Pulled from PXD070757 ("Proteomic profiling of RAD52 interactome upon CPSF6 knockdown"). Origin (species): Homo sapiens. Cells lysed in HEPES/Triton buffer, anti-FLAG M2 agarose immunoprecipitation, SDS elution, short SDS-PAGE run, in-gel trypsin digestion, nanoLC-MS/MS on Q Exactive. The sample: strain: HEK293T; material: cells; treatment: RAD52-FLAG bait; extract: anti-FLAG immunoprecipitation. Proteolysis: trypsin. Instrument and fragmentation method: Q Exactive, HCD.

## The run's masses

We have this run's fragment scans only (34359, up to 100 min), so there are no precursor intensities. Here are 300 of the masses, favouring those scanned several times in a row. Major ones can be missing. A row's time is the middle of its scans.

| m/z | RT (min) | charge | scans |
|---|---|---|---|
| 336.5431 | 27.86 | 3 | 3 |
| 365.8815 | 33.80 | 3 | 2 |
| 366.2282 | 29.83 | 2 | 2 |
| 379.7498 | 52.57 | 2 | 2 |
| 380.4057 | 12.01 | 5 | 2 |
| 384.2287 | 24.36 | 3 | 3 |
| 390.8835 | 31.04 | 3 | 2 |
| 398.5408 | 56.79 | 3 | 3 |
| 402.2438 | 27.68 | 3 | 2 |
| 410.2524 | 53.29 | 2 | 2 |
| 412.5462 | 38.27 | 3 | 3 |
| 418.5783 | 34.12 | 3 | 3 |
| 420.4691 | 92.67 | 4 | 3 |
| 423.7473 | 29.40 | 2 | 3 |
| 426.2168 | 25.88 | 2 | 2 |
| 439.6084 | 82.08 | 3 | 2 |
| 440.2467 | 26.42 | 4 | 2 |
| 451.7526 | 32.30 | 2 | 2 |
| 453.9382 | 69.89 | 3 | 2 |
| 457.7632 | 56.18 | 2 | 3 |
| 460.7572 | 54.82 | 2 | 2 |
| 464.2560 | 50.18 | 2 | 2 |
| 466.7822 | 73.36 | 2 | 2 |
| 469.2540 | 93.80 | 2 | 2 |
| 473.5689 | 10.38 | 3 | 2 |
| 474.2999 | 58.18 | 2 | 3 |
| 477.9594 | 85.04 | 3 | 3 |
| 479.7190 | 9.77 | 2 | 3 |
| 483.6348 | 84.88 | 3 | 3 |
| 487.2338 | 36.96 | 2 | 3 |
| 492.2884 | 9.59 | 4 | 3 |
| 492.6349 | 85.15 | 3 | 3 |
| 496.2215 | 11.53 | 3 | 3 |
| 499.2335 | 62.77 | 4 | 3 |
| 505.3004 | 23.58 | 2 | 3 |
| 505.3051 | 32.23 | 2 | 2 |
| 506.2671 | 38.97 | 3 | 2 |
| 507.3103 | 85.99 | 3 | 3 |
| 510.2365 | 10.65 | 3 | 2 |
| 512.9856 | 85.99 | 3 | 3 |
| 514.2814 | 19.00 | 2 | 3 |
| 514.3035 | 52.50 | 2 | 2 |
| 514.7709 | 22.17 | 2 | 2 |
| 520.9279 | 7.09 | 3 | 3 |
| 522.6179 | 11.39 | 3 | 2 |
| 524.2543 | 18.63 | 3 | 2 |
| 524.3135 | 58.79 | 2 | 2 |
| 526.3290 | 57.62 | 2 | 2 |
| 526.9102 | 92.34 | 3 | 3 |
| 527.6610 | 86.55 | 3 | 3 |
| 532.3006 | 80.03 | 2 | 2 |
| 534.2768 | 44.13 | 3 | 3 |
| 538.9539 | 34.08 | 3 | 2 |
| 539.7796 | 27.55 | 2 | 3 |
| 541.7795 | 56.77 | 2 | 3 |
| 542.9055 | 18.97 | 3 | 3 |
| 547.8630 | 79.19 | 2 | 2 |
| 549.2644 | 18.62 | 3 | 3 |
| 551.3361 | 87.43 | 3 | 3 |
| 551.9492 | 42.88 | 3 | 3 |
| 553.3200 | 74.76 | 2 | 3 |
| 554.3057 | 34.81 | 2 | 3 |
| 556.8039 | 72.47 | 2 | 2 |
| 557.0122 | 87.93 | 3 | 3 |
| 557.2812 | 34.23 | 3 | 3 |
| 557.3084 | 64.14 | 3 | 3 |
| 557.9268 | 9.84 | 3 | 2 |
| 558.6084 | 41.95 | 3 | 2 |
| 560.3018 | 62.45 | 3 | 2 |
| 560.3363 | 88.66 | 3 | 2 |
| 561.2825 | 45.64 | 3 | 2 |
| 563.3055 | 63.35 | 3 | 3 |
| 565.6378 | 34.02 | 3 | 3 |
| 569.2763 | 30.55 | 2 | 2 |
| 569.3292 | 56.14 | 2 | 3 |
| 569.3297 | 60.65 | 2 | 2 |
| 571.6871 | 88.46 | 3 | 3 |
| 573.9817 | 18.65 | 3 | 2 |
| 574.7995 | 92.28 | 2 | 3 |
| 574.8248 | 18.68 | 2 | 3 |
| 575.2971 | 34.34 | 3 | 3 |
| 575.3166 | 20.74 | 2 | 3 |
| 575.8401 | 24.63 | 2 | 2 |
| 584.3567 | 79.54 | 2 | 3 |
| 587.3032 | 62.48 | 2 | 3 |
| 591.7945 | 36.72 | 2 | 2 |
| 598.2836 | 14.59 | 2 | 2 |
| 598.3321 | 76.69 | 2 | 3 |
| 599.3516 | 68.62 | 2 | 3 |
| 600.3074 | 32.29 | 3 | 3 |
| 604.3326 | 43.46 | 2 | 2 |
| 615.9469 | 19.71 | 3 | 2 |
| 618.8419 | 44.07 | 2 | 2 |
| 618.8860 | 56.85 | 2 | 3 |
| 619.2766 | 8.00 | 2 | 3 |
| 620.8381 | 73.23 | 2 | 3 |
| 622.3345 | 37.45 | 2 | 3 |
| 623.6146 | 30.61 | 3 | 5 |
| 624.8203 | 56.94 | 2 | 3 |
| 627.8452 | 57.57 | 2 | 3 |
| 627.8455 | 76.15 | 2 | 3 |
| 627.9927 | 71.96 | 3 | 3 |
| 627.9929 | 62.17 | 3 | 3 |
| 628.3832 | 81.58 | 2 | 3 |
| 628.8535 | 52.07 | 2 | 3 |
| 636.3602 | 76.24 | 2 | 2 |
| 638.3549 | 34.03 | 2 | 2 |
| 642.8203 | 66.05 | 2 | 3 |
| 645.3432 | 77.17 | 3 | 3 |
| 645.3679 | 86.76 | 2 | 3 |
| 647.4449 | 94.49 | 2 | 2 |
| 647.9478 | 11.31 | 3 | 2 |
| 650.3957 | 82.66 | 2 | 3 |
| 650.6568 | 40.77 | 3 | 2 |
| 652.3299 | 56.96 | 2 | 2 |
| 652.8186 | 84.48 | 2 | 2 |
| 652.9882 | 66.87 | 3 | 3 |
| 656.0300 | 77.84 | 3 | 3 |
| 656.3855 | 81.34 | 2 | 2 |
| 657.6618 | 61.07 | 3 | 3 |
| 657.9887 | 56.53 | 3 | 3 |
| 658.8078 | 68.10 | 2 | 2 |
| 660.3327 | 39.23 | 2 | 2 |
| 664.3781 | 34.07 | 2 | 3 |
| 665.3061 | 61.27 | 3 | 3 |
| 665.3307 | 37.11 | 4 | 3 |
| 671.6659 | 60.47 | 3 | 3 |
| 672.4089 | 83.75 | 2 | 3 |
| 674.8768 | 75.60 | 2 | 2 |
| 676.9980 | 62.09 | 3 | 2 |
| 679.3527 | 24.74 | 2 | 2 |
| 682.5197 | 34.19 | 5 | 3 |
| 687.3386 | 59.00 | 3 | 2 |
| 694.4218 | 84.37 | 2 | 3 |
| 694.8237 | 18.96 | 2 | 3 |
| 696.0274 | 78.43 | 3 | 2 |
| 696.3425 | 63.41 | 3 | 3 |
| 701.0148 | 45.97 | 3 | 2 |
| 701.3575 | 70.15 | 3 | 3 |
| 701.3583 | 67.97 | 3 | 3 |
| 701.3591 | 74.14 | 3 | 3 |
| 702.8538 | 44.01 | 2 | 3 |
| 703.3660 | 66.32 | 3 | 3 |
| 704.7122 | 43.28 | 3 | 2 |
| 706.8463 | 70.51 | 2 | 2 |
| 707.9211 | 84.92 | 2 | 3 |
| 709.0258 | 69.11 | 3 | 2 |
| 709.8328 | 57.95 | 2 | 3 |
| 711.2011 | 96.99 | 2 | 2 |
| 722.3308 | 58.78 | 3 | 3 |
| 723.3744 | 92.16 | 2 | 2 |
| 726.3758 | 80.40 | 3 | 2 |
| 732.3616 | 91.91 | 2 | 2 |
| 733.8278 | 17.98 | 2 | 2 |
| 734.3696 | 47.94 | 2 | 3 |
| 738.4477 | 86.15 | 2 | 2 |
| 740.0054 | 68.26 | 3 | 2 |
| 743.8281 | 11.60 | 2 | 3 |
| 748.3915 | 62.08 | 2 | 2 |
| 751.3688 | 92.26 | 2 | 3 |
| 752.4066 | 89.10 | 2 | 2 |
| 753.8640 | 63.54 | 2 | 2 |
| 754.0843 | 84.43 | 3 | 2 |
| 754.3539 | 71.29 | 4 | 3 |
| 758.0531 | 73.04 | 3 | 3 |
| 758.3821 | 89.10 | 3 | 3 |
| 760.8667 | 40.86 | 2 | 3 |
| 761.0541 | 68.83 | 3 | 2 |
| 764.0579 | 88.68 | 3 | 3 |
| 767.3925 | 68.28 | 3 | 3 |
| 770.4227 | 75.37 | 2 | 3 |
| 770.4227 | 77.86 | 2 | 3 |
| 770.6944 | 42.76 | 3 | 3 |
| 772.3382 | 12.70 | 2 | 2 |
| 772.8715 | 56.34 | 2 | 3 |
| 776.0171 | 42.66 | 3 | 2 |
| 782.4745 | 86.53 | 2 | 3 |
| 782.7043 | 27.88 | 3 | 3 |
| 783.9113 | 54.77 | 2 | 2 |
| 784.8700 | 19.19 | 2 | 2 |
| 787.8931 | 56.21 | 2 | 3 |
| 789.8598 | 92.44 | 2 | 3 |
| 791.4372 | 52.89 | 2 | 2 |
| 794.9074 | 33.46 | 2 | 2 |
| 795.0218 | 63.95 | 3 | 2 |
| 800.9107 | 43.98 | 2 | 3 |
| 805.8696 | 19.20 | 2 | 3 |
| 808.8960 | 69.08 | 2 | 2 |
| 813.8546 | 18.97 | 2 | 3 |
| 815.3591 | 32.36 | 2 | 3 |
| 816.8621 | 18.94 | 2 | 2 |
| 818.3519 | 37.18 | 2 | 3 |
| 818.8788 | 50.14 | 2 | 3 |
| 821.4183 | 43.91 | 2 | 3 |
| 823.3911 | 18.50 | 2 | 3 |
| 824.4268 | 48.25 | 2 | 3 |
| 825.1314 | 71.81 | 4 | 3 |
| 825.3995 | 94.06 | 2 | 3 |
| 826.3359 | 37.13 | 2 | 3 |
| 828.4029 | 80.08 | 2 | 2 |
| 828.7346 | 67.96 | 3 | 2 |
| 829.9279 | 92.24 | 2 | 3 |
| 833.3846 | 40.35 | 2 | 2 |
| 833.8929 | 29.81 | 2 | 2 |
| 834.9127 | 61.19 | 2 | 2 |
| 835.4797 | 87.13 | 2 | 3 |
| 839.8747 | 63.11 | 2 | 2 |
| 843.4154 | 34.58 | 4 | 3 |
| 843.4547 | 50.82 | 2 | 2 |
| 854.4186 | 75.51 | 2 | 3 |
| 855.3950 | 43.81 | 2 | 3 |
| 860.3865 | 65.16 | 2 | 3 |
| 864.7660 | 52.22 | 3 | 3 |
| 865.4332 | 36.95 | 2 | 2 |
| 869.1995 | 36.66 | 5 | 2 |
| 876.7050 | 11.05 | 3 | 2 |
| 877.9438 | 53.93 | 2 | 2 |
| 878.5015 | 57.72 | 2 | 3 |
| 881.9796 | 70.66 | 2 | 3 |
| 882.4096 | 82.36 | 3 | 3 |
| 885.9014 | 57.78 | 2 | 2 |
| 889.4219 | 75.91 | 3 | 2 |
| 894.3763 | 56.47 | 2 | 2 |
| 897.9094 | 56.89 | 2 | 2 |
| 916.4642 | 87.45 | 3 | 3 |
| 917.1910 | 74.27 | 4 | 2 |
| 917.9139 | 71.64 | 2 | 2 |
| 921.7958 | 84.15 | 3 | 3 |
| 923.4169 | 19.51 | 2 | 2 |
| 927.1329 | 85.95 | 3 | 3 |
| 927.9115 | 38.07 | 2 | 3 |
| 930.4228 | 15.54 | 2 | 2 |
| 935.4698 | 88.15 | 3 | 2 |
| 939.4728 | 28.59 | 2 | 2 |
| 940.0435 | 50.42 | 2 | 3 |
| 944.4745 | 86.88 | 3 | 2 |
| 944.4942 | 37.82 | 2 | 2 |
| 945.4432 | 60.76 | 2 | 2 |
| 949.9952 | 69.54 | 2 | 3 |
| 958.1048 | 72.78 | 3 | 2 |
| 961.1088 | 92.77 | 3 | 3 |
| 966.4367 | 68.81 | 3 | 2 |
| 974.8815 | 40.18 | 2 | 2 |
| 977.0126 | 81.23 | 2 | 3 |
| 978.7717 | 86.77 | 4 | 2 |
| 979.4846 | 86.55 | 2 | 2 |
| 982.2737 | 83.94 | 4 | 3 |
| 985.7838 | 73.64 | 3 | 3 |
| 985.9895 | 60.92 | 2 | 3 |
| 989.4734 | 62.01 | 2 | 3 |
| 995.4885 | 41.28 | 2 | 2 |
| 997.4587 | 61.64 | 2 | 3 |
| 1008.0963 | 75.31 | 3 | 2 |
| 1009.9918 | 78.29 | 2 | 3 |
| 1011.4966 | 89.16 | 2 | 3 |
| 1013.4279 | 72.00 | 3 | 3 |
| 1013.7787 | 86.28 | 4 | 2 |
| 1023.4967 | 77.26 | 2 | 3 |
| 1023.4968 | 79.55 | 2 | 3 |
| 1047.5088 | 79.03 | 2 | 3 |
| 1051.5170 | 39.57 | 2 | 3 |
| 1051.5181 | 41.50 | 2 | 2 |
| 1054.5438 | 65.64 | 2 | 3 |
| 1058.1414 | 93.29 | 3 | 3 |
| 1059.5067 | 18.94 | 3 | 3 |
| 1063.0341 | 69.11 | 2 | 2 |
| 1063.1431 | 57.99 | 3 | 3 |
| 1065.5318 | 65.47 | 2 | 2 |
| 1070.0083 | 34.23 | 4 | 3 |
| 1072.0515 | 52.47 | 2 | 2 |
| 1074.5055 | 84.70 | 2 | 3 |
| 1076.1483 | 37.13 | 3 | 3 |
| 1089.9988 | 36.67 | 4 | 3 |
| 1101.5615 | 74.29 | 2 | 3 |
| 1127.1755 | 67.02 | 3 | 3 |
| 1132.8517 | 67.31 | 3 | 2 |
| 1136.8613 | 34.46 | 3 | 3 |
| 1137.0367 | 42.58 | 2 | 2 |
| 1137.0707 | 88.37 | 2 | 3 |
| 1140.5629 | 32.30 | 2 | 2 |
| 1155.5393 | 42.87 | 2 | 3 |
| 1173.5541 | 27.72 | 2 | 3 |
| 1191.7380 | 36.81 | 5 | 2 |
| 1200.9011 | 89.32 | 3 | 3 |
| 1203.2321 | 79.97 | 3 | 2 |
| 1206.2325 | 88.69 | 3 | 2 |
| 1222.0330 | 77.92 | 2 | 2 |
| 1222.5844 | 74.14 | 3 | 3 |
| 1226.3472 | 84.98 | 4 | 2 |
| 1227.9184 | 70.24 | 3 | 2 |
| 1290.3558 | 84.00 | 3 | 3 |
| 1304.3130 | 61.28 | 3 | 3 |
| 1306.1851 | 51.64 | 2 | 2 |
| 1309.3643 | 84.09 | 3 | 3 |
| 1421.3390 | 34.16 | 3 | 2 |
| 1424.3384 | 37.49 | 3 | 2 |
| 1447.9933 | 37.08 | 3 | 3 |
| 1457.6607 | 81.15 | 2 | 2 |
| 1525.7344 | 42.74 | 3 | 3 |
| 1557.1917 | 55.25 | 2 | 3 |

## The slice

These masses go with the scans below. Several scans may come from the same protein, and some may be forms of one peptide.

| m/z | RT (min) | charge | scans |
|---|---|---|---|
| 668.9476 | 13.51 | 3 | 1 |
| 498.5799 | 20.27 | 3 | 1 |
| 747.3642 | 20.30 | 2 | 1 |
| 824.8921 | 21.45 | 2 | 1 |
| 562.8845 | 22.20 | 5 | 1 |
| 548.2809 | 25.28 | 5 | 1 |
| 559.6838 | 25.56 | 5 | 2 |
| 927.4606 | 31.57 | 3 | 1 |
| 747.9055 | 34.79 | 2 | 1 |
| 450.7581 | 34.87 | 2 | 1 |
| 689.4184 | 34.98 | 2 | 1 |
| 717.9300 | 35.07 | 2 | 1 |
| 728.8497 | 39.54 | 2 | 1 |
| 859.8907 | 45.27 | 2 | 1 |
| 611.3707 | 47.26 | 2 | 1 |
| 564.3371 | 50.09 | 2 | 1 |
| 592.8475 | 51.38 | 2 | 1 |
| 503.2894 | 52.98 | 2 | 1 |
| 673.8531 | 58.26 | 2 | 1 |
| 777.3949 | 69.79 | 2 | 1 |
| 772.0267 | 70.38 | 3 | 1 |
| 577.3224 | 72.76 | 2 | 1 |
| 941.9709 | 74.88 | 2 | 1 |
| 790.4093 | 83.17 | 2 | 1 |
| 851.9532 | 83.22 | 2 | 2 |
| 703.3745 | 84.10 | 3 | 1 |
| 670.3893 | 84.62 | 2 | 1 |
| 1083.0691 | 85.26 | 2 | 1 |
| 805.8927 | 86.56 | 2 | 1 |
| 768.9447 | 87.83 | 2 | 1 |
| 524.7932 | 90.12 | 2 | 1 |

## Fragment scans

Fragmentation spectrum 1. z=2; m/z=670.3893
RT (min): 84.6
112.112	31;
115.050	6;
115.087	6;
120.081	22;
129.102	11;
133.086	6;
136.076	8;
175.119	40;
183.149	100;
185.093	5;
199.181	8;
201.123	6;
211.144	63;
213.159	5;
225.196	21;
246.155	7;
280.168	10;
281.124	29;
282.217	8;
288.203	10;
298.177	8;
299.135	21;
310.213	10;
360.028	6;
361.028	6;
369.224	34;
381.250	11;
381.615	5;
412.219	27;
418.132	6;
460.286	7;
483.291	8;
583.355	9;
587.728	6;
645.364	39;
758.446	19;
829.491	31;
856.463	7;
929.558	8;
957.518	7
Peak annotations: 175.12 y1; 246.16 y2; 460.29 y4; 645.36 y6; 758.45 y7; 829.49 y8; 115.05 b1; 299.14 b3; 412.22 b4; 281.12 b3-H2O; 280.17 int SPL-H2O; 298.18 int SPL; 310.21 int PLV; 381.25 int PLVA
Best candidate: (carb)-ASPLVAIGQTLAR
P(correct): 90%

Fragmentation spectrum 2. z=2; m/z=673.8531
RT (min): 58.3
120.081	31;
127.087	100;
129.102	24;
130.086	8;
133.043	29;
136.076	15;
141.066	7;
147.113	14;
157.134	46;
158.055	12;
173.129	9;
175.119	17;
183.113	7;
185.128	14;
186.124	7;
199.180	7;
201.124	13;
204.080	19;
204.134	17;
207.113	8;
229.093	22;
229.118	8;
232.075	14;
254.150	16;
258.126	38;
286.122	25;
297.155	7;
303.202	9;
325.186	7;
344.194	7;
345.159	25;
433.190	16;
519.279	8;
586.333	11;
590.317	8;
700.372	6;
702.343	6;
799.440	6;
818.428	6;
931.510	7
Peak annotations: 147.11 y1; 204.13 y2; 303.20 y3; 519.28 y5; 590.32 y6; 818.43 y8; 931.51 y9; 185.13 b2; 345.16 b3; 129.10 y1-H2O; 130.09 y1-NH3; 186.12 y2-H2O; 157.13 a2; 133.04 Imm-C(cam)
Best candidate: AIC(cam)ALDLASEVGK
P(correct): 99%

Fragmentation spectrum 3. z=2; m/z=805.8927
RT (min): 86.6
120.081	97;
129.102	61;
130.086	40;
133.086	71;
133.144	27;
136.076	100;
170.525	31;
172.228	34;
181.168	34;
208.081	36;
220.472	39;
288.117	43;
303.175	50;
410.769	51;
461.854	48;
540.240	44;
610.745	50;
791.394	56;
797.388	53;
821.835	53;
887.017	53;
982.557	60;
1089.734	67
Peak annotations: 303.18 y2; 791.39 y6-NH3; 797.39 parent-NH3++; 120.08 Imm-F
Best candidate: KEEEMRQMFVQR
P(correct): 60%

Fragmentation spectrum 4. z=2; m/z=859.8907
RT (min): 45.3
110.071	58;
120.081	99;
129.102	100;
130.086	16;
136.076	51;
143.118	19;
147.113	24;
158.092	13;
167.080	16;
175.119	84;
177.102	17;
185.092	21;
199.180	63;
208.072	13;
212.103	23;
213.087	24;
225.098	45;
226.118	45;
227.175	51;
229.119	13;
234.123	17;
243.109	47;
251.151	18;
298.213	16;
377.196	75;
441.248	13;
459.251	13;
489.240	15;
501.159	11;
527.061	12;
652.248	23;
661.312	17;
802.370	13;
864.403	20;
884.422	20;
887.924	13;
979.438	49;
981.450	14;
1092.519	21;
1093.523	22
Peak annotations: 175.12 y1; 377.20 y3; 652.25 y5; 864.40 y7; 979.44 y8; 1092.52 y9; 802.37 y14++; 213.09 b2; 158.09 y1-NH3; 185.09 a2; 1093.52 y9 isotope
Best candidate: DPDGNKIDLVC(cam)DAMR
P(correct): 90%

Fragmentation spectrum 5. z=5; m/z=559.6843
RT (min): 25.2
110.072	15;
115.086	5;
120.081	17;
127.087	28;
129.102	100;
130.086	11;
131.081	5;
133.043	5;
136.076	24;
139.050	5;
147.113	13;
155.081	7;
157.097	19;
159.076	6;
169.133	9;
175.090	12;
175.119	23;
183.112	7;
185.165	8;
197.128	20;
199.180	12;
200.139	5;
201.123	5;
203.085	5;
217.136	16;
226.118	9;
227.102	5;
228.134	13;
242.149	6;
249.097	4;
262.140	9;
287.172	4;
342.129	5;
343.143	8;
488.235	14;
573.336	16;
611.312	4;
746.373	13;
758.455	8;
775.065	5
Peak annotations: 175.12 y1; 573.34 y5; 287.17 y5++; 758.46 y7; 157.10 b2; 228.13 b3; 129.10 a2; 200.14 a3; 169.13 int PV-CO; 175.09 int AM-CO; 197.13 int PV; 203.09 int AM; 343.14 int MNP; 110.07 Imm-H; 120.08 Imm-F
Best candidate: GVAMNPVEH(cam)PFGGGNHQHIGKPSTIR
P(correct): 10%
Lower-ranked matches: GVAMNPVEHPFGGGNH(cam)QHIGKPSTIR (10%); GVAMNPVEHPFGGGNHQH(cam)IGKPSTIR (10%)
The doubt is over which residue is modified.

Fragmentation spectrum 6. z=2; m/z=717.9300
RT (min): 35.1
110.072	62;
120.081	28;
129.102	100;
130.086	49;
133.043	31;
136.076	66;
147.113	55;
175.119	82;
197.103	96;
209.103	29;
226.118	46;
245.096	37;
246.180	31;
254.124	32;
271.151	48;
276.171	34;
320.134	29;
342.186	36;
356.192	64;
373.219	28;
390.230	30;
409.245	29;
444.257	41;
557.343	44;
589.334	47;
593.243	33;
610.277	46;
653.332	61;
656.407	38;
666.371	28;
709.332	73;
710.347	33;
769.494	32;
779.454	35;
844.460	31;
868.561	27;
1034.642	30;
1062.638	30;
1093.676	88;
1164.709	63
Peak annotations: 175.12 y1; 276.17 y2; 373.22 y3; 444.26 y4; 557.34 y5; 656.41 y6; 769.49 y7; 868.56 y8; 1093.68 y10; 1164.71 y11; 271.15 b2; 342.19 b3; 666.37 b6; 779.45 b7; 390.23 b7++; 1062.64 b10; 356.19 y3-NH3; 254.12 b2-NH3; 1034.64 a10; 226.12 int PQ
Best candidate: (cam)-GRAPQVLVLAPTR
P(correct): 75%

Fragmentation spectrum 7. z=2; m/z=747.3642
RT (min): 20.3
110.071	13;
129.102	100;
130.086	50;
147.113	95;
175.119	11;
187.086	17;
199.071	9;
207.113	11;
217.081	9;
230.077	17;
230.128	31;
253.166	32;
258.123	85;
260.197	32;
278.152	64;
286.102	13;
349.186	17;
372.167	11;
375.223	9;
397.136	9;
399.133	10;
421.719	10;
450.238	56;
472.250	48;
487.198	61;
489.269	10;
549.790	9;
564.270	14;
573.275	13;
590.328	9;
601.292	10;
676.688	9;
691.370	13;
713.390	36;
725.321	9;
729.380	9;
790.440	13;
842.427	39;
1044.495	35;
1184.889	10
Peak annotations: 147.11 y1; 278.15 y2; 349.19 y3; 450.24 y4; 472.25 b4; 713.39 b7; 842.43 b8; 421.72 b8++; 1044.50 b10; 573.28 b11++; 129.10 y1-H2O; 130.09 y1-NH3; 253.17 b2-NH3; 564.27 b11-H2O++; 199.07 int ES-H2O; 217.08 int ES
Best candidate: LRSDAGLESDTAMK
P(correct): 99%

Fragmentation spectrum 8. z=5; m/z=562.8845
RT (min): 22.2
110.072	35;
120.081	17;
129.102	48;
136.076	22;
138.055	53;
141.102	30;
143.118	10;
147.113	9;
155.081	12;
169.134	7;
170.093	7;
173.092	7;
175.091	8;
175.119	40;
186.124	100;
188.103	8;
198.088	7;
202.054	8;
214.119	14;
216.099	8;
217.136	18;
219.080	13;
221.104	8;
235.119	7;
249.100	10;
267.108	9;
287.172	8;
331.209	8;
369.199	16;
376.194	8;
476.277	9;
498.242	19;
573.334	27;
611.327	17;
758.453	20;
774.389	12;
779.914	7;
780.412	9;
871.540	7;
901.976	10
Peak annotations: 175.12 y1; 573.33 y5; 287.17 y5++; 758.45 y7; 871.54 y8; 779.91 y15++; 901.98 y17++; 214.12 b2; 186.12 a2; 219.08 int AM(ox); 235.12 int HP; 249.10 int EH-H2O; 267.11 int EH; 110.07 Imm-H; 120.08 Imm-F; 780.41 y15++ isotope
Best candidate: (cam)-GVAM(ox)NPVEHPFGGGNHQHIGKPSTIR
P(correct): 30%

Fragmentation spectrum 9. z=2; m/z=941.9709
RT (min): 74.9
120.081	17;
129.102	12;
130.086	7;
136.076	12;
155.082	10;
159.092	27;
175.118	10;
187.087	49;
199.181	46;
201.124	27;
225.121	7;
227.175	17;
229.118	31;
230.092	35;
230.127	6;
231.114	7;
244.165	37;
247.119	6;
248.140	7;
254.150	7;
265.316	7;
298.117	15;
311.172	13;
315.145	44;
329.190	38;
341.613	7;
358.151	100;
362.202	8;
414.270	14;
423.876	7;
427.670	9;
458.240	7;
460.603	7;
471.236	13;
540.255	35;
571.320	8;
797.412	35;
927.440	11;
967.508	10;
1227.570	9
Peak annotations: 175.12 y1; 329.19 y3; 458.24 y4; 571.32 y5; 797.41 y7; 230.09 b1; 358.15 b2; 471.24 b3; 540.26 b4-H2O; 159.09 Imm-W
Best candidate: (carb)-WQLSVATEQPELEGPR
P(correct): 85%

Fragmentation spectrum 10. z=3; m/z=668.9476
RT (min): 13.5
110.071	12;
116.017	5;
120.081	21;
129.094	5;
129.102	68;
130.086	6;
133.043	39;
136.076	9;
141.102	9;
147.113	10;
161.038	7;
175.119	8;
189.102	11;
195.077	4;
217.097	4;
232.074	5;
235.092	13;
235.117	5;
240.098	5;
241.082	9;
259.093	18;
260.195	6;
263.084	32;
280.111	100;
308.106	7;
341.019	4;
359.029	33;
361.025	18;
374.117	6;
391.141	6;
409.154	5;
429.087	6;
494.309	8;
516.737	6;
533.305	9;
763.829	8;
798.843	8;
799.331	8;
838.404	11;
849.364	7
Peak annotations: 147.11 y1; 189.10 y3++; 533.31 y4; 798.84 y13++; 849.36 y14++; 308.11 b2; 409.15 b3; 129.10 y1-H2O; 130.09 y1-NH3; 391.14 b3-H2O; 133.04 a1; 280.11 a2; 232.07 int AC(cam); 241.08 int EE-H2O; 259.09 int EE; 374.12 int EED; 120.08 Imm-F
Best candidate: C(cam)FTAC(cam)ESEEDKDRTEK
P(correct): 90%

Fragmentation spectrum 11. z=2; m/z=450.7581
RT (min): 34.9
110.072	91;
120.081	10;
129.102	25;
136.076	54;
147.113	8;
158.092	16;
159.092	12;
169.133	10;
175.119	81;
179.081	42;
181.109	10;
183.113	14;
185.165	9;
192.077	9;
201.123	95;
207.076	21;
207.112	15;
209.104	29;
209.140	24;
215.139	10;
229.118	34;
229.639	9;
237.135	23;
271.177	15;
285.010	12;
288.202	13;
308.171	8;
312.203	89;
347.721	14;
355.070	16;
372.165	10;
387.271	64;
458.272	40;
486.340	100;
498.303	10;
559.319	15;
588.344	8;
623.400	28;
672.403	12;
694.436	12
Peak annotations: 175.12 y1; 288.20 y2; 387.27 y3; 486.34 y4; 623.40 y5; 312.20 y5++; 694.44 y6; 347.72 y6++; 207.08 b1; 158.09 y1-NH3; 271.18 y2-NH3; 179.08 a1; 181.11 int AH-CO; 209.10 int AH; 209.14 int HV-CO; 237.14 int HV; 308.17 int AHV; 110.07 Imm-H; 136.08 Imm-Y
Best candidate: (carb)-YAHVVLR
P(correct): 90%

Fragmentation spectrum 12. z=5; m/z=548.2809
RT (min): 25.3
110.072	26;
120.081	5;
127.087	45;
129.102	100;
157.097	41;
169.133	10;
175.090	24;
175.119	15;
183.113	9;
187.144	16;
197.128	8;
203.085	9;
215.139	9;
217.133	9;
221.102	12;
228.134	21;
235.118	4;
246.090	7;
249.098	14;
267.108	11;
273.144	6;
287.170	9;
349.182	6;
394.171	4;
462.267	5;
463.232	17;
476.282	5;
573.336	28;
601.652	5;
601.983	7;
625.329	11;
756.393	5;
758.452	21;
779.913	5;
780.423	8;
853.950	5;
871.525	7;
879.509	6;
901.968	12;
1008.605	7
Peak annotations: 175.12 y1; 476.28 y4; 573.34 y5; 287.17 y5++; 758.45 y7; 779.91 y15++; 901.97 y17++; 601.65 y17+++; 157.10 b2; 228.13 b3; 129.10 a2; 169.13 int PV-CO; 175.09 int AM-CO; 187.14 int TI-CO; 197.13 int PV; 203.09 int AM; 215.14 int TI; 235.12 int HP; 246.09 int MN; 249.10 int EH-H2O; 267.11 int EH; 463.23 int PVEH; 110.07 Imm-H; 120.08 Imm-F; 601.98 y17+++ isotope
Best candidate: GVAMNPVEHPFGGGNHQHIGKPSTIR
P(correct): 90%

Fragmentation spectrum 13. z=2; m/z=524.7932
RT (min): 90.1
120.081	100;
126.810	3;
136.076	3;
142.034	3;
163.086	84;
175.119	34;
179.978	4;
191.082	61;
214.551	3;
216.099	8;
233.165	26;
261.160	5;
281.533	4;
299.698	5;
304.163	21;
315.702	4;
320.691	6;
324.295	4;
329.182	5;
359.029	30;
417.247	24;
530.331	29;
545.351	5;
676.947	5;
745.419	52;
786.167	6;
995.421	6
Peak annotations: 175.12 y1; 417.25 y3; 530.33 y4; 191.08 b1; 304.16 b2; 745.42 b6; 320.69 y5-H2O++; 163.09 a1; 216.10 int SQ; 329.18 int LSQ; 120.08 Imm-F
Best candidate: (carb)-FLSQLLER
P(correct): 90%

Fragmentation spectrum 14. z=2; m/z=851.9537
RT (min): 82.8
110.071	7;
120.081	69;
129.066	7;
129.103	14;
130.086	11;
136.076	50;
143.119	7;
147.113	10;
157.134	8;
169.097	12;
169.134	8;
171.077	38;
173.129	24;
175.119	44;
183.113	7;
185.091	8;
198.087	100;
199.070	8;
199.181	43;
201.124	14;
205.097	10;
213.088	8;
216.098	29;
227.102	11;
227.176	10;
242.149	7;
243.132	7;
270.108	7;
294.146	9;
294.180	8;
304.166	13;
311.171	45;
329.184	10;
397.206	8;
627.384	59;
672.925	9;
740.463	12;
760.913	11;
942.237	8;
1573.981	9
Peak annotations: 175.12 y1; 627.38 y5; 740.46 y6; 129.07 b1; 216.10 b2; 329.18 b3; 198.09 b2-H2O; 311.17 b3-H2O; 173.13 int SL-CO; 183.11 int SL-H2O; 199.18 int LL-CO; 201.12 int SL; 227.10 int PE; 227.18 int LL; 242.15 int QL; 136.08 Imm-Y
Best candidate: (cam)-ASLLDDYQLPEILR
P(correct): 40%

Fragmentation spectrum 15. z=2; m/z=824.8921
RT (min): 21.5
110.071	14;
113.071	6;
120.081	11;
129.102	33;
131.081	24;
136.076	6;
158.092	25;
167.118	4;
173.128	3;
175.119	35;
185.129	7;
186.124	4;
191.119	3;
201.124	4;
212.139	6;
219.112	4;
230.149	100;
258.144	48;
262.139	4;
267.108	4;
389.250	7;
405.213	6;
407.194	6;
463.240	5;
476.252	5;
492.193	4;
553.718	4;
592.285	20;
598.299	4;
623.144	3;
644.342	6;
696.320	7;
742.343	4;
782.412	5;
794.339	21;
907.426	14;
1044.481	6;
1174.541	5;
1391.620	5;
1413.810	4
Peak annotations: 175.12 y1; 463.24 y3; 592.29 y4; 794.34 y6; 907.43 y7; 1044.48 y8; 1391.62 y11; 696.32 y11++; 258.14 b2; 405.21 b3; 476.25 b4; 742.34 b6; 158.09 y1-NH3; 131.08 a1; 230.15 a2; 173.13 int IS-CO; 191.12 int FA-CO; 201.12 int IS; 219.11 int FA; 267.11 int EH; 110.07 Imm-H; 120.08 Imm-F
Best candidate: (cam)-TVFAEHISDEC(cam)KR
P(correct): 70%

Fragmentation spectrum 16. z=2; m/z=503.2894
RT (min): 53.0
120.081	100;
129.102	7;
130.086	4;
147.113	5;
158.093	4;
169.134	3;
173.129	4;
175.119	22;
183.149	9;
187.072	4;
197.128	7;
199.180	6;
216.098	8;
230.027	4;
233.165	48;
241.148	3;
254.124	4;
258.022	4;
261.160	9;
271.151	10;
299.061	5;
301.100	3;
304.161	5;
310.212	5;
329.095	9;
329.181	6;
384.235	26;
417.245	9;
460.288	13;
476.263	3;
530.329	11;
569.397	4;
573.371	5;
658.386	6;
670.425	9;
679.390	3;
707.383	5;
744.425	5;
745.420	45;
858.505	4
Compared with scan 13, this peptide measures about 43.01 Da lighter. The peaks in common include scan 13's y1, y3 and y4. Moved by the same mass: scan 13's b2 to 261.16.
Peak annotations: 175.12 y1; 304.16 y2; 417.25 y3; 530.33 y4; 658.39 y5; 745.42 y6; 858.51 y7; 261.16 b2; 158.09 y1-NH3; 233.17 a2; 216.10 int SQ; 329.18 int LSQ; 120.08 Imm-F
Best candidate: FLSQLLER
P(correct): 99%

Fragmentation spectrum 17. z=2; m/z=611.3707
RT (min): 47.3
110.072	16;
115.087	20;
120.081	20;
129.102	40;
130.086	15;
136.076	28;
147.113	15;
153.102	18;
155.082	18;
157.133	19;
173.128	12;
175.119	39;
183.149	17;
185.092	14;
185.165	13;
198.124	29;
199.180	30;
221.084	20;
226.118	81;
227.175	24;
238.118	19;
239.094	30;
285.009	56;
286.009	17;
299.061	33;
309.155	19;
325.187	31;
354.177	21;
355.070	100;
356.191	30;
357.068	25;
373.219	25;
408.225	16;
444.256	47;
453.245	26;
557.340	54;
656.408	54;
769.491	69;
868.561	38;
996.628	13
Peak annotations: 175.12 y1; 373.22 y3; 444.26 y4; 557.34 y5; 656.41 y6; 769.49 y7; 868.56 y8; 996.63 y9; 226.12 b2; 354.18 b3; 453.25 b4; 356.19 y3-NH3; 198.12 a2; 325.19 int PQV
Best candidate: (cam)-APQVLVLAPTR
P(correct): 65%

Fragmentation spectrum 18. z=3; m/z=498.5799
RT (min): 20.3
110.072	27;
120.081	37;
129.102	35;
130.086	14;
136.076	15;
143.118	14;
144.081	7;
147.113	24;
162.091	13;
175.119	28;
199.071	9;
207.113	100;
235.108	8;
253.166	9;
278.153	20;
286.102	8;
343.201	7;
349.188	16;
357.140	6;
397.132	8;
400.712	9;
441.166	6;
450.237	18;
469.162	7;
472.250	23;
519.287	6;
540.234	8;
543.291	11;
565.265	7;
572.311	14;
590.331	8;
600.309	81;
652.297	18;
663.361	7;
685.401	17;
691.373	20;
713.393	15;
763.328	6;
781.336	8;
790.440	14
Same neutral mass as scan 7, in a different charge state and at about the same time. Recurring here: scan 7's b4, b7, y1, y2, y3 and y4.
Peak annotations: 147.11 y1; 278.15 y2; 349.19 y3; 450.24 y4; 565.27 y5; 652.30 y6; 781.34 y7; 472.25 b4; 543.29 b5; 600.31 b6; 713.39 b7; 129.10 y1-H2O; 130.09 y1-NH3; 763.33 y7-H2O; 253.17 b2-NH3; 572.31 a6; 685.40 a7
Best candidate: LRSDAGLESDTAMK
P(correct): 99%

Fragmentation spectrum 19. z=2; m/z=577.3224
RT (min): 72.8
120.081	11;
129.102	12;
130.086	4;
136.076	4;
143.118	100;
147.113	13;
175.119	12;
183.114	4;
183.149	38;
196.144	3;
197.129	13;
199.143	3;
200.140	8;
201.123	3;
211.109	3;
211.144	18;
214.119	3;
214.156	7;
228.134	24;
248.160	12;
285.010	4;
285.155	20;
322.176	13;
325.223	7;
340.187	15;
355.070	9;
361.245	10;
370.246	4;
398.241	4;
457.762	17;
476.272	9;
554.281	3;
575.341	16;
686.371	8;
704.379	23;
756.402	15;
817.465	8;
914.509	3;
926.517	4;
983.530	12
Peak annotations: 175.12 y1; 756.40 y6; 926.52 y8; 983.53 y9; 228.13 b2; 285.16 b3; 398.24 b4; 143.12 a1; 200.14 a2; 370.25 a4; 183.11 int LS-H2O; 201.12 int LS; 120.08 Imm-F; 136.08 Imm-Y
Best candidate: (cam)-LGGIAYFLSR
P(correct): 85%

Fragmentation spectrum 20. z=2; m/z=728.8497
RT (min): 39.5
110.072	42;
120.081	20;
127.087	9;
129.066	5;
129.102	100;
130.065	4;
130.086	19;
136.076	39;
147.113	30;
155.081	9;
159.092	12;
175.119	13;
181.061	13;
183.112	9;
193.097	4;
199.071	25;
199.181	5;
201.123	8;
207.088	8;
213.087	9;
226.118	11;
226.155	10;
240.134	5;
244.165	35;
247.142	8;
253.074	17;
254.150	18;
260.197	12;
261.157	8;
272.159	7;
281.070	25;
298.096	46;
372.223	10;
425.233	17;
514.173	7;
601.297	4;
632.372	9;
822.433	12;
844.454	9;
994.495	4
Peak annotations: 147.11 y1; 244.17 y2; 372.22 y4; 632.37 y6; 844.45 y8; 298.10 b2; 514.17 b4; 129.10 y1-H2O; 130.09 y1-NH3; 226.16 y2-H2O; 226.12 int GAP; 601.30 int PDFLGA; 110.07 Imm-H; 120.08 Imm-F
Best candidate: C(cam)HSEVPDFLGAPK
P(correct): 99%

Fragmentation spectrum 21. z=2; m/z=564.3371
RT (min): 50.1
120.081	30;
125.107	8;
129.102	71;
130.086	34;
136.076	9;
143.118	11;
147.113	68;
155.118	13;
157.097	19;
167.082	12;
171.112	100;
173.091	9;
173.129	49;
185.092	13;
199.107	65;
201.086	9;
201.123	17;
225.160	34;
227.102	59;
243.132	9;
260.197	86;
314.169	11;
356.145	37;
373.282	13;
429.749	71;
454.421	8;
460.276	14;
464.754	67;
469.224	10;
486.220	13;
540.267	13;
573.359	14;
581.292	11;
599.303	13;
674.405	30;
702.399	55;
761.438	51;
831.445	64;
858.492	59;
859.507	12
Peak annotations: 147.11 y1; 260.20 y2; 373.28 y3; 674.41 y6; 761.44 y7; 858.49 y8; 429.75 y8++; 171.11 b2; 129.10 y1-H2O; 130.09 y1-NH3; 143.12 a2; 157.10 int GV; 167.08 int PS-H2O; 173.09 int AT; 185.09 int PS; 243.13 int EI; 486.22 int PSATE; 599.30 int PSATEI
Best candidate: IGVPSATEIIK
P(correct): 98%
Probably co-isolated: LSPEELAELK (2+), giving 201.12 b2; 460.28 y4; 573.36 y5; 702.40 y6; 831.45 y7

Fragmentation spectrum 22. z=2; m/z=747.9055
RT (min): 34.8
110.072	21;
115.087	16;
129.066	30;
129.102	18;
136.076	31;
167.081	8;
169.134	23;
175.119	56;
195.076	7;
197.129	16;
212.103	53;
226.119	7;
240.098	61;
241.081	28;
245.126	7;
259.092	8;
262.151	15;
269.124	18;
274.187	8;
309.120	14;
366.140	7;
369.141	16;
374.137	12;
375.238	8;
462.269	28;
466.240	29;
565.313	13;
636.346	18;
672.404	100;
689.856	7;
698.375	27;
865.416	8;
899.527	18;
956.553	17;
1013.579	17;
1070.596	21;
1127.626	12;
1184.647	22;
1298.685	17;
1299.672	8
Peak annotations: 175.12 y1; 274.19 y2; 375.24 y3; 462.27 y4; 672.40 y6; 899.53 y9; 956.55 y10; 1013.58 y11; 1070.60 y12; 1127.63 y13; 1184.65 y14; 1298.69 y15; 698.38 y16++; 197.13 b2; 689.86 y16-NH3++; 169.13 a2; 212.10 int PN; 269.12 int PNG
Best candidate: VPNGGGGGGGLPISTVR
P(correct): 99%

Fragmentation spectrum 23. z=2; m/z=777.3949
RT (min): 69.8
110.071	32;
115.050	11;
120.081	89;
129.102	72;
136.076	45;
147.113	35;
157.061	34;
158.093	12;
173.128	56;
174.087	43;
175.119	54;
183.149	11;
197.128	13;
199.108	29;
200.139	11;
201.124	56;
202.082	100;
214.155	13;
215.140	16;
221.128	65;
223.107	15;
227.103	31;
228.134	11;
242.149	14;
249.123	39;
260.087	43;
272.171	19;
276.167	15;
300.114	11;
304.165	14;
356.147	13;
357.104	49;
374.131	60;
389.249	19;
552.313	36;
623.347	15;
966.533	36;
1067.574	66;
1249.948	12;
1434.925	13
Peak annotations: 175.12 y1; 276.17 y2; 389.25 y3; 552.31 y4; 623.35 y5; 966.53 y8; 1067.57 y9; 202.08 b2; 374.13 b4; 158.09 y1-NH3; 357.10 b4-NH3; 174.09 a2; 197.13 int IT-H2O; 215.14 int IT; 260.09 int SGD; 136.08 Imm-Y
Best candidate: NSGDITTELAYLTR
P(correct): 99%

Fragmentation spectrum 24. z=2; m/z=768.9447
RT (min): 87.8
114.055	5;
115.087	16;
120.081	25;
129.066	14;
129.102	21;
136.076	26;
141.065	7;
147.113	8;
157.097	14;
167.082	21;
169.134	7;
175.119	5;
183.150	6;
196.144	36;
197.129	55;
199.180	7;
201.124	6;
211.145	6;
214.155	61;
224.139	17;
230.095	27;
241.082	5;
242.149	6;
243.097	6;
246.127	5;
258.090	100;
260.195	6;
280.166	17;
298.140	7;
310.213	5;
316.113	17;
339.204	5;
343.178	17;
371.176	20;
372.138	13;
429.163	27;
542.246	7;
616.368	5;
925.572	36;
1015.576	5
Peak annotations: 147.11 y1; 260.20 y2; 616.37 y5; 925.57 y8; 242.15 b2; 339.20 b3; 129.10 y1-H2O; 224.14 b2-H2O; 214.16 a2; 310.21 int PLV; 371.18 int LPC(cam)
Best candidate: QLPC(cam)IPLVENLLK
P(correct): 99%

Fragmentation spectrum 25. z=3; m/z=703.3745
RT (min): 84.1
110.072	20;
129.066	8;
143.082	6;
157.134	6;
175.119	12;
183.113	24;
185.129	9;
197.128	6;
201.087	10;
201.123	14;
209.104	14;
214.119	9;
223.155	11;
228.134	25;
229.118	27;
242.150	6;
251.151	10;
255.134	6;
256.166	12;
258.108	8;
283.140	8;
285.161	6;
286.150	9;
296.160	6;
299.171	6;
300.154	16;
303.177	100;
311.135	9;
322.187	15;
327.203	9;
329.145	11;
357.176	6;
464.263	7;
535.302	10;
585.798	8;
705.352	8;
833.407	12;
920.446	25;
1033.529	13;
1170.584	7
Peak annotations: 175.12 y1; 303.18 y2; 705.35 y6; 833.41 y8; 920.45 y9; 1033.53 y10; 1170.58 y11; 585.80 y11++; 129.07 b2; 228.13 b3; 357.18 b4; 286.15 y2-NH3; 143.08 int AA; 157.13 int AL-CO; 183.11 int IS-H2O; 185.13 int AL; 201.09 int EA; 201.12 int IS; 209.10 int AH; 214.12 int AAA; 223.16 int HI-CO; 229.12 int VE; 251.15 int HI; 256.17 int ALA; 300.15 int AVE; 322.19 int LAH; 327.20 int ALAA; 110.07 Imm-H
Best candidate: GAVEALAAALAHISGATSVDQR
P(correct): 90%

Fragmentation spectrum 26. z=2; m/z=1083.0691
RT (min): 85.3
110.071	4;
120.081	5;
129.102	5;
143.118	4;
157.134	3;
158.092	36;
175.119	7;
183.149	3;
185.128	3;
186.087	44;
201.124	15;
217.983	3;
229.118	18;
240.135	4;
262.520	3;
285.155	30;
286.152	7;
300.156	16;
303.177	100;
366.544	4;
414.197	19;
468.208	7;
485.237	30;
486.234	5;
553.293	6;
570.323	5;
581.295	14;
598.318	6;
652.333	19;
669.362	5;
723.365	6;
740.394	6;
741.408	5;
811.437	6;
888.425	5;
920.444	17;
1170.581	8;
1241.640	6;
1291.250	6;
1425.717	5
Against scan 25, this peptide measures about 57.02 Da heavier. Shared peaks include that scan's y1, y2, y9 and y11. Moved by the same mass: scan 25's b2 to 186.09, b3 to 285.16, b4 to 414.20.
Peak annotations: 175.12 y1; 303.18 y2; 920.44 y9; 1170.58 y11; 1241.64 y12; 186.09 b2; 285.16 b3; 414.20 b4; 485.24 b5; 598.32 b6; 669.36 b7; 740.39 b8; 811.44 b9; 286.15 y2-NH3; 158.09 a2; 570.32 a6; 157.13 int AL-CO; 185.13 int AL; 201.12 int IS; 229.12 int VE; 300.16 int AVE; 110.07 Imm-H
Best candidate: (cam)-GAVEALAAALAHISGATSVDQR
P(correct): 70%

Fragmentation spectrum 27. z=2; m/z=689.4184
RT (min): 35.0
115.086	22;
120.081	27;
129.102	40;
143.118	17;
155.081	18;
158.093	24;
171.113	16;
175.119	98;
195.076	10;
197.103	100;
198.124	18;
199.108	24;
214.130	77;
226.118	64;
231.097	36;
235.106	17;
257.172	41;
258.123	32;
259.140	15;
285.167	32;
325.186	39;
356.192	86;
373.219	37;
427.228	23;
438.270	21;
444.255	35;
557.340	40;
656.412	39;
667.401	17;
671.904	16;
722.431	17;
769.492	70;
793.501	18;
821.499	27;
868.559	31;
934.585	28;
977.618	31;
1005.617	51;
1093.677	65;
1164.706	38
Peak annotations: 175.12 y1; 373.22 y3; 444.26 y4; 557.34 y5; 656.41 y6; 769.49 y7; 868.56 y8; 1093.68 y10; 1164.71 y11; 214.13 b2; 285.17 b3; 722.43 b7; 821.50 b8; 934.59 b9; 1005.62 b10; 158.09 y1-NH3; 259.14 y2-NH3; 356.19 y3-NH3; 427.23 y4-NH3; 197.10 b2-NH3; 257.17 a3; 793.50 a8; 171.11 int PT-CO; 198.12 int PQ-CO; 199.11 int PT; 226.12 int PQ; 325.19 int PQV; 438.27 int PQVL
Best candidate: GRAPQVLVLAPTR
P(correct): 99%

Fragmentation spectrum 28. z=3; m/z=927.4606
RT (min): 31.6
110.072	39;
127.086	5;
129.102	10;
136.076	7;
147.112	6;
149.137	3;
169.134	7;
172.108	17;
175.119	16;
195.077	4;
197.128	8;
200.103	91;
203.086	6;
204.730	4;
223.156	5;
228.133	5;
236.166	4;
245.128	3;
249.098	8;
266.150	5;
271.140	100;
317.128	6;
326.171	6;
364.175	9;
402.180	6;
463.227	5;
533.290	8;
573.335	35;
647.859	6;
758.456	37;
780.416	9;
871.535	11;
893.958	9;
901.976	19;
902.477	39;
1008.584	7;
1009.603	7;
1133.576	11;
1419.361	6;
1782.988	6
Peak annotations: 175.12 y1; 573.34 y5; 758.46 y7; 871.54 y8; 901.98 y17++; 200.10 b2; 271.14 b3; 402.18 b4; 172.11 a2; 169.13 int PV-CO; 197.13 int PV; 203.09 int AM; 245.13 int PF; 317.13 int AMN; 326.17 int PVE; 463.23 int PVEH; 110.07 Imm-H; 902.48 y17++ isotope
Best candidate: (carb)-GVAMNPVEHPFGGGNHQHIGKPSTIR
P(correct): 40%

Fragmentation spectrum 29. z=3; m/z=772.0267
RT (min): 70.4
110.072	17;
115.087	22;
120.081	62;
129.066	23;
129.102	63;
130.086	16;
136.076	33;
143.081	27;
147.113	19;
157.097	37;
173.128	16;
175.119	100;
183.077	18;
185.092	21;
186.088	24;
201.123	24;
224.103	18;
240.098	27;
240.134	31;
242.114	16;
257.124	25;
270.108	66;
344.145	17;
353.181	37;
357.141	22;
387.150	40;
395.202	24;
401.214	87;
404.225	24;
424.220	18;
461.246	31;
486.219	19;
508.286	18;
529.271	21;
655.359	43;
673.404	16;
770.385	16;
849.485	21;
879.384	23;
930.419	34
Peak annotations: 175.12 y1; 395.20 y3; 508.29 y4; 655.36 y5; 770.39 y6; 930.42 y7; 185.09 b2; 242.11 b3; 357.14 b4; 224.10 b3-H2O; 157.10 a2; 270.11 int PGD; 120.08 Imm-F; 136.08 Imm-Y
Best candidate: SPGDLTAEEKDQIC(cam)DFLYGR
P(correct): 90%

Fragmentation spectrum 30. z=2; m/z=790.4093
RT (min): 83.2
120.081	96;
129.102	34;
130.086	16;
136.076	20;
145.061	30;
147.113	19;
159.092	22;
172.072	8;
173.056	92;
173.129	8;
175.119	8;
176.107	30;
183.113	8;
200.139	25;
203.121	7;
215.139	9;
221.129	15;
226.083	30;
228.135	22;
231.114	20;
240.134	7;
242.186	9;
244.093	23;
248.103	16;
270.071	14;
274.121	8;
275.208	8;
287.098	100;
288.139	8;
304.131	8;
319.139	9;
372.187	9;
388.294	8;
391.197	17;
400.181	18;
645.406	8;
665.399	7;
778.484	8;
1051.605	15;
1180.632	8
Peak annotations: 147.11 y1; 275.21 y2; 388.29 y3; 665.40 y5; 778.48 y6; 1180.63 y9; 173.06 b1; 287.10 b2; 400.18 b3; 129.10 y1-H2O; 130.09 y1-NH3; 270.07 b2-NH3; 145.06 a1; 372.19 a3; 200.14 int NL-CO; 228.14 int NL; 242.19 int LK; 274.12 int SW; 391.20 int LNY; 136.08 Imm-Y; 159.09 Imm-W
Best candidate: (carb)-ENLESWLNYLKK
P(correct): 90%

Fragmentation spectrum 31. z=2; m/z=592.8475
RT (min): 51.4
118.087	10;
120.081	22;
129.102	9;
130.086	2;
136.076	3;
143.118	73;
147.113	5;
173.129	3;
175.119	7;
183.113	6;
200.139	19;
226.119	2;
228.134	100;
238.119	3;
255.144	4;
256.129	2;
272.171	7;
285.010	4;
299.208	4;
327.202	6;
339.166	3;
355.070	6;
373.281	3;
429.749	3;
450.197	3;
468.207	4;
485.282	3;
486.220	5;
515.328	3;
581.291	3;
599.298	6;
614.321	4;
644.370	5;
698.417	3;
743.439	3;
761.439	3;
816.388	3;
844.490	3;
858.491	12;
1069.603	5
Against scan 21, this peptide measures about 57.02 Da heavier. Recurring here: that scan's y1, y3, y7, y8 and y8++. Shifted by that mass: scan 21's b2 to 228.13.
Peak annotations: 147.11 y1; 373.28 y3; 761.44 y7; 858.49 y8; 429.75 y8++; 228.13 b2; 327.20 b3; 129.10 y1-H2O; 130.09 y1-NH3; 143.12 a1; 200.14 a2; 299.21 a3; 238.12 int PSA-H2O; 256.13 int PSA; 486.22 int PSATE; 599.30 int PSATEI
Best candidate: (cam)-IGVPSATEIIK
P(correct): 70%

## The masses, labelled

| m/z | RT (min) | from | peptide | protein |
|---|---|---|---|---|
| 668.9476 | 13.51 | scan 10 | C(cam)FTAC(cam)ESEEDKDRTEK | LENG8 |
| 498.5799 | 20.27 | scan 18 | LRSDAGLESDTAMK | DDX21 |
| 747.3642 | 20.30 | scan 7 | LRSDAGLESDTAMK | DDX21 |
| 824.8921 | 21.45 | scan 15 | (cam)-TVFAEHISDEC(cam)KR (uncertain) | RPL3, if the peptide is right |
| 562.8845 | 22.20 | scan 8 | (cam)-GVAM(ox)NPVEHPFGGGNHQHIGKPSTIR (only a guess) | RPL8, if the peptide is right |
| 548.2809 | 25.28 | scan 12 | GVAMNPVEHPFGGGNHQHIGKPSTIR | RPL8 |
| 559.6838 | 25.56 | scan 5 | GVAMNPVEH(cam)PFGGGNHQHIGKPSTIR (only a guess) | RPL8, if the peptide is right |
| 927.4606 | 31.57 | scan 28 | (carb)-GVAMNPVEHPFGGGNHQHIGKPSTIR (only a guess) | RPL8, if the peptide is right |
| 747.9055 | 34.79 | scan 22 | VPNGGGGGGGLPISTVR | CDK4 |
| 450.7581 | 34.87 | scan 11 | (carb)-YAHVVLR | RPS18 |
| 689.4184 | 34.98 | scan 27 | GRAPQVLVLAPTR | DDX21 |
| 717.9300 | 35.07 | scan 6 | (cam)-GRAPQVLVLAPTR (uncertain) | DDX21, if the peptide is right |
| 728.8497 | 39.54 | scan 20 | C(cam)HSEVPDFLGAPK | RECQL4 |
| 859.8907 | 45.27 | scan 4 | DPDGNKIDLVC(cam)DAMR | ELP1 |
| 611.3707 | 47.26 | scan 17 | (cam)-APQVLVLAPTR (uncertain) | DDX21, if the peptide is right |
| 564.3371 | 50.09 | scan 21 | IGVPSATEIIK | DDX21 |
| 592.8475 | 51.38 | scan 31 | (cam)-IGVPSATEIIK (uncertain) | DDX21, if the peptide is right |
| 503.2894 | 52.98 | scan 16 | FLSQLLER | ARHGEF2 |
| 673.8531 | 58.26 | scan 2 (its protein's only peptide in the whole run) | AIC(cam)ALDLASEVGK | WDR54 (rests on one peptide) |
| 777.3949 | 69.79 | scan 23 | NSGDITTELAYLTR | LENG8 |
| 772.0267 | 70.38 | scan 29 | SPGDLTAEEKDQIC(cam)DFLYGR | RECQL4 |
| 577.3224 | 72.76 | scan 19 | (cam)-LGGIAYFLSR | DHX36 |
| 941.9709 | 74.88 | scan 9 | (carb)-WQLSVATEQPELEGPR | DDX21 |
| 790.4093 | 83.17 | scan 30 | (carb)-ENLESWLNYLKK | GNL3 |
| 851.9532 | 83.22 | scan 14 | (cam)-ASLLDDYQLPEILR (only a guess) | DHX36, if the peptide is right |
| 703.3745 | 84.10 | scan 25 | GAVEALAAALAHISGATSVDQR | DDX21 |
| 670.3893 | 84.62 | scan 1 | (carb)-ASPLVAIGQTLAR | SLX9 |
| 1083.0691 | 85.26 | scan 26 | (cam)-GAVEALAAALAHISGATSVDQR (uncertain) | DDX21, if the peptide is right |
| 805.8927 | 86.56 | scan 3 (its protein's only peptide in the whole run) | KEEEMRQMFVQR (uncertain) | SEPTIN6, if the peptide is right (rests on one peptide) |
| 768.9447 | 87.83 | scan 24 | QLPC(cam)IPLVENLLK | CAMSAP2 |
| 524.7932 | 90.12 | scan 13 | (carb)-FLSQLLER | ARHGEF2 |

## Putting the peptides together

- Scans 7, 9, 18, 21, 25 and 27: 5 peptides of Nucleolar RNA helicase 2 (DDX21, Q9NR30). These scans cover residues 5-18, 258-270, 563-573, 606-627 and 703-718 of its 783 residues. Scans 6, 17, 26 and 31 may belong here too.
- Scans 10 and 23: 2 peptides of Leukocyte receptor cluster member 8 (LENG8, Q96PV6). These scans cover residues 300-315 and 675-688 of its 800 residues.
- Scans 20 and 29: 2 peptides of ATP-dependent DNA helicase Q4 (RECQL4, O94761). These scans cover residues 194-206 and 1039-1058 of its 1208 residues.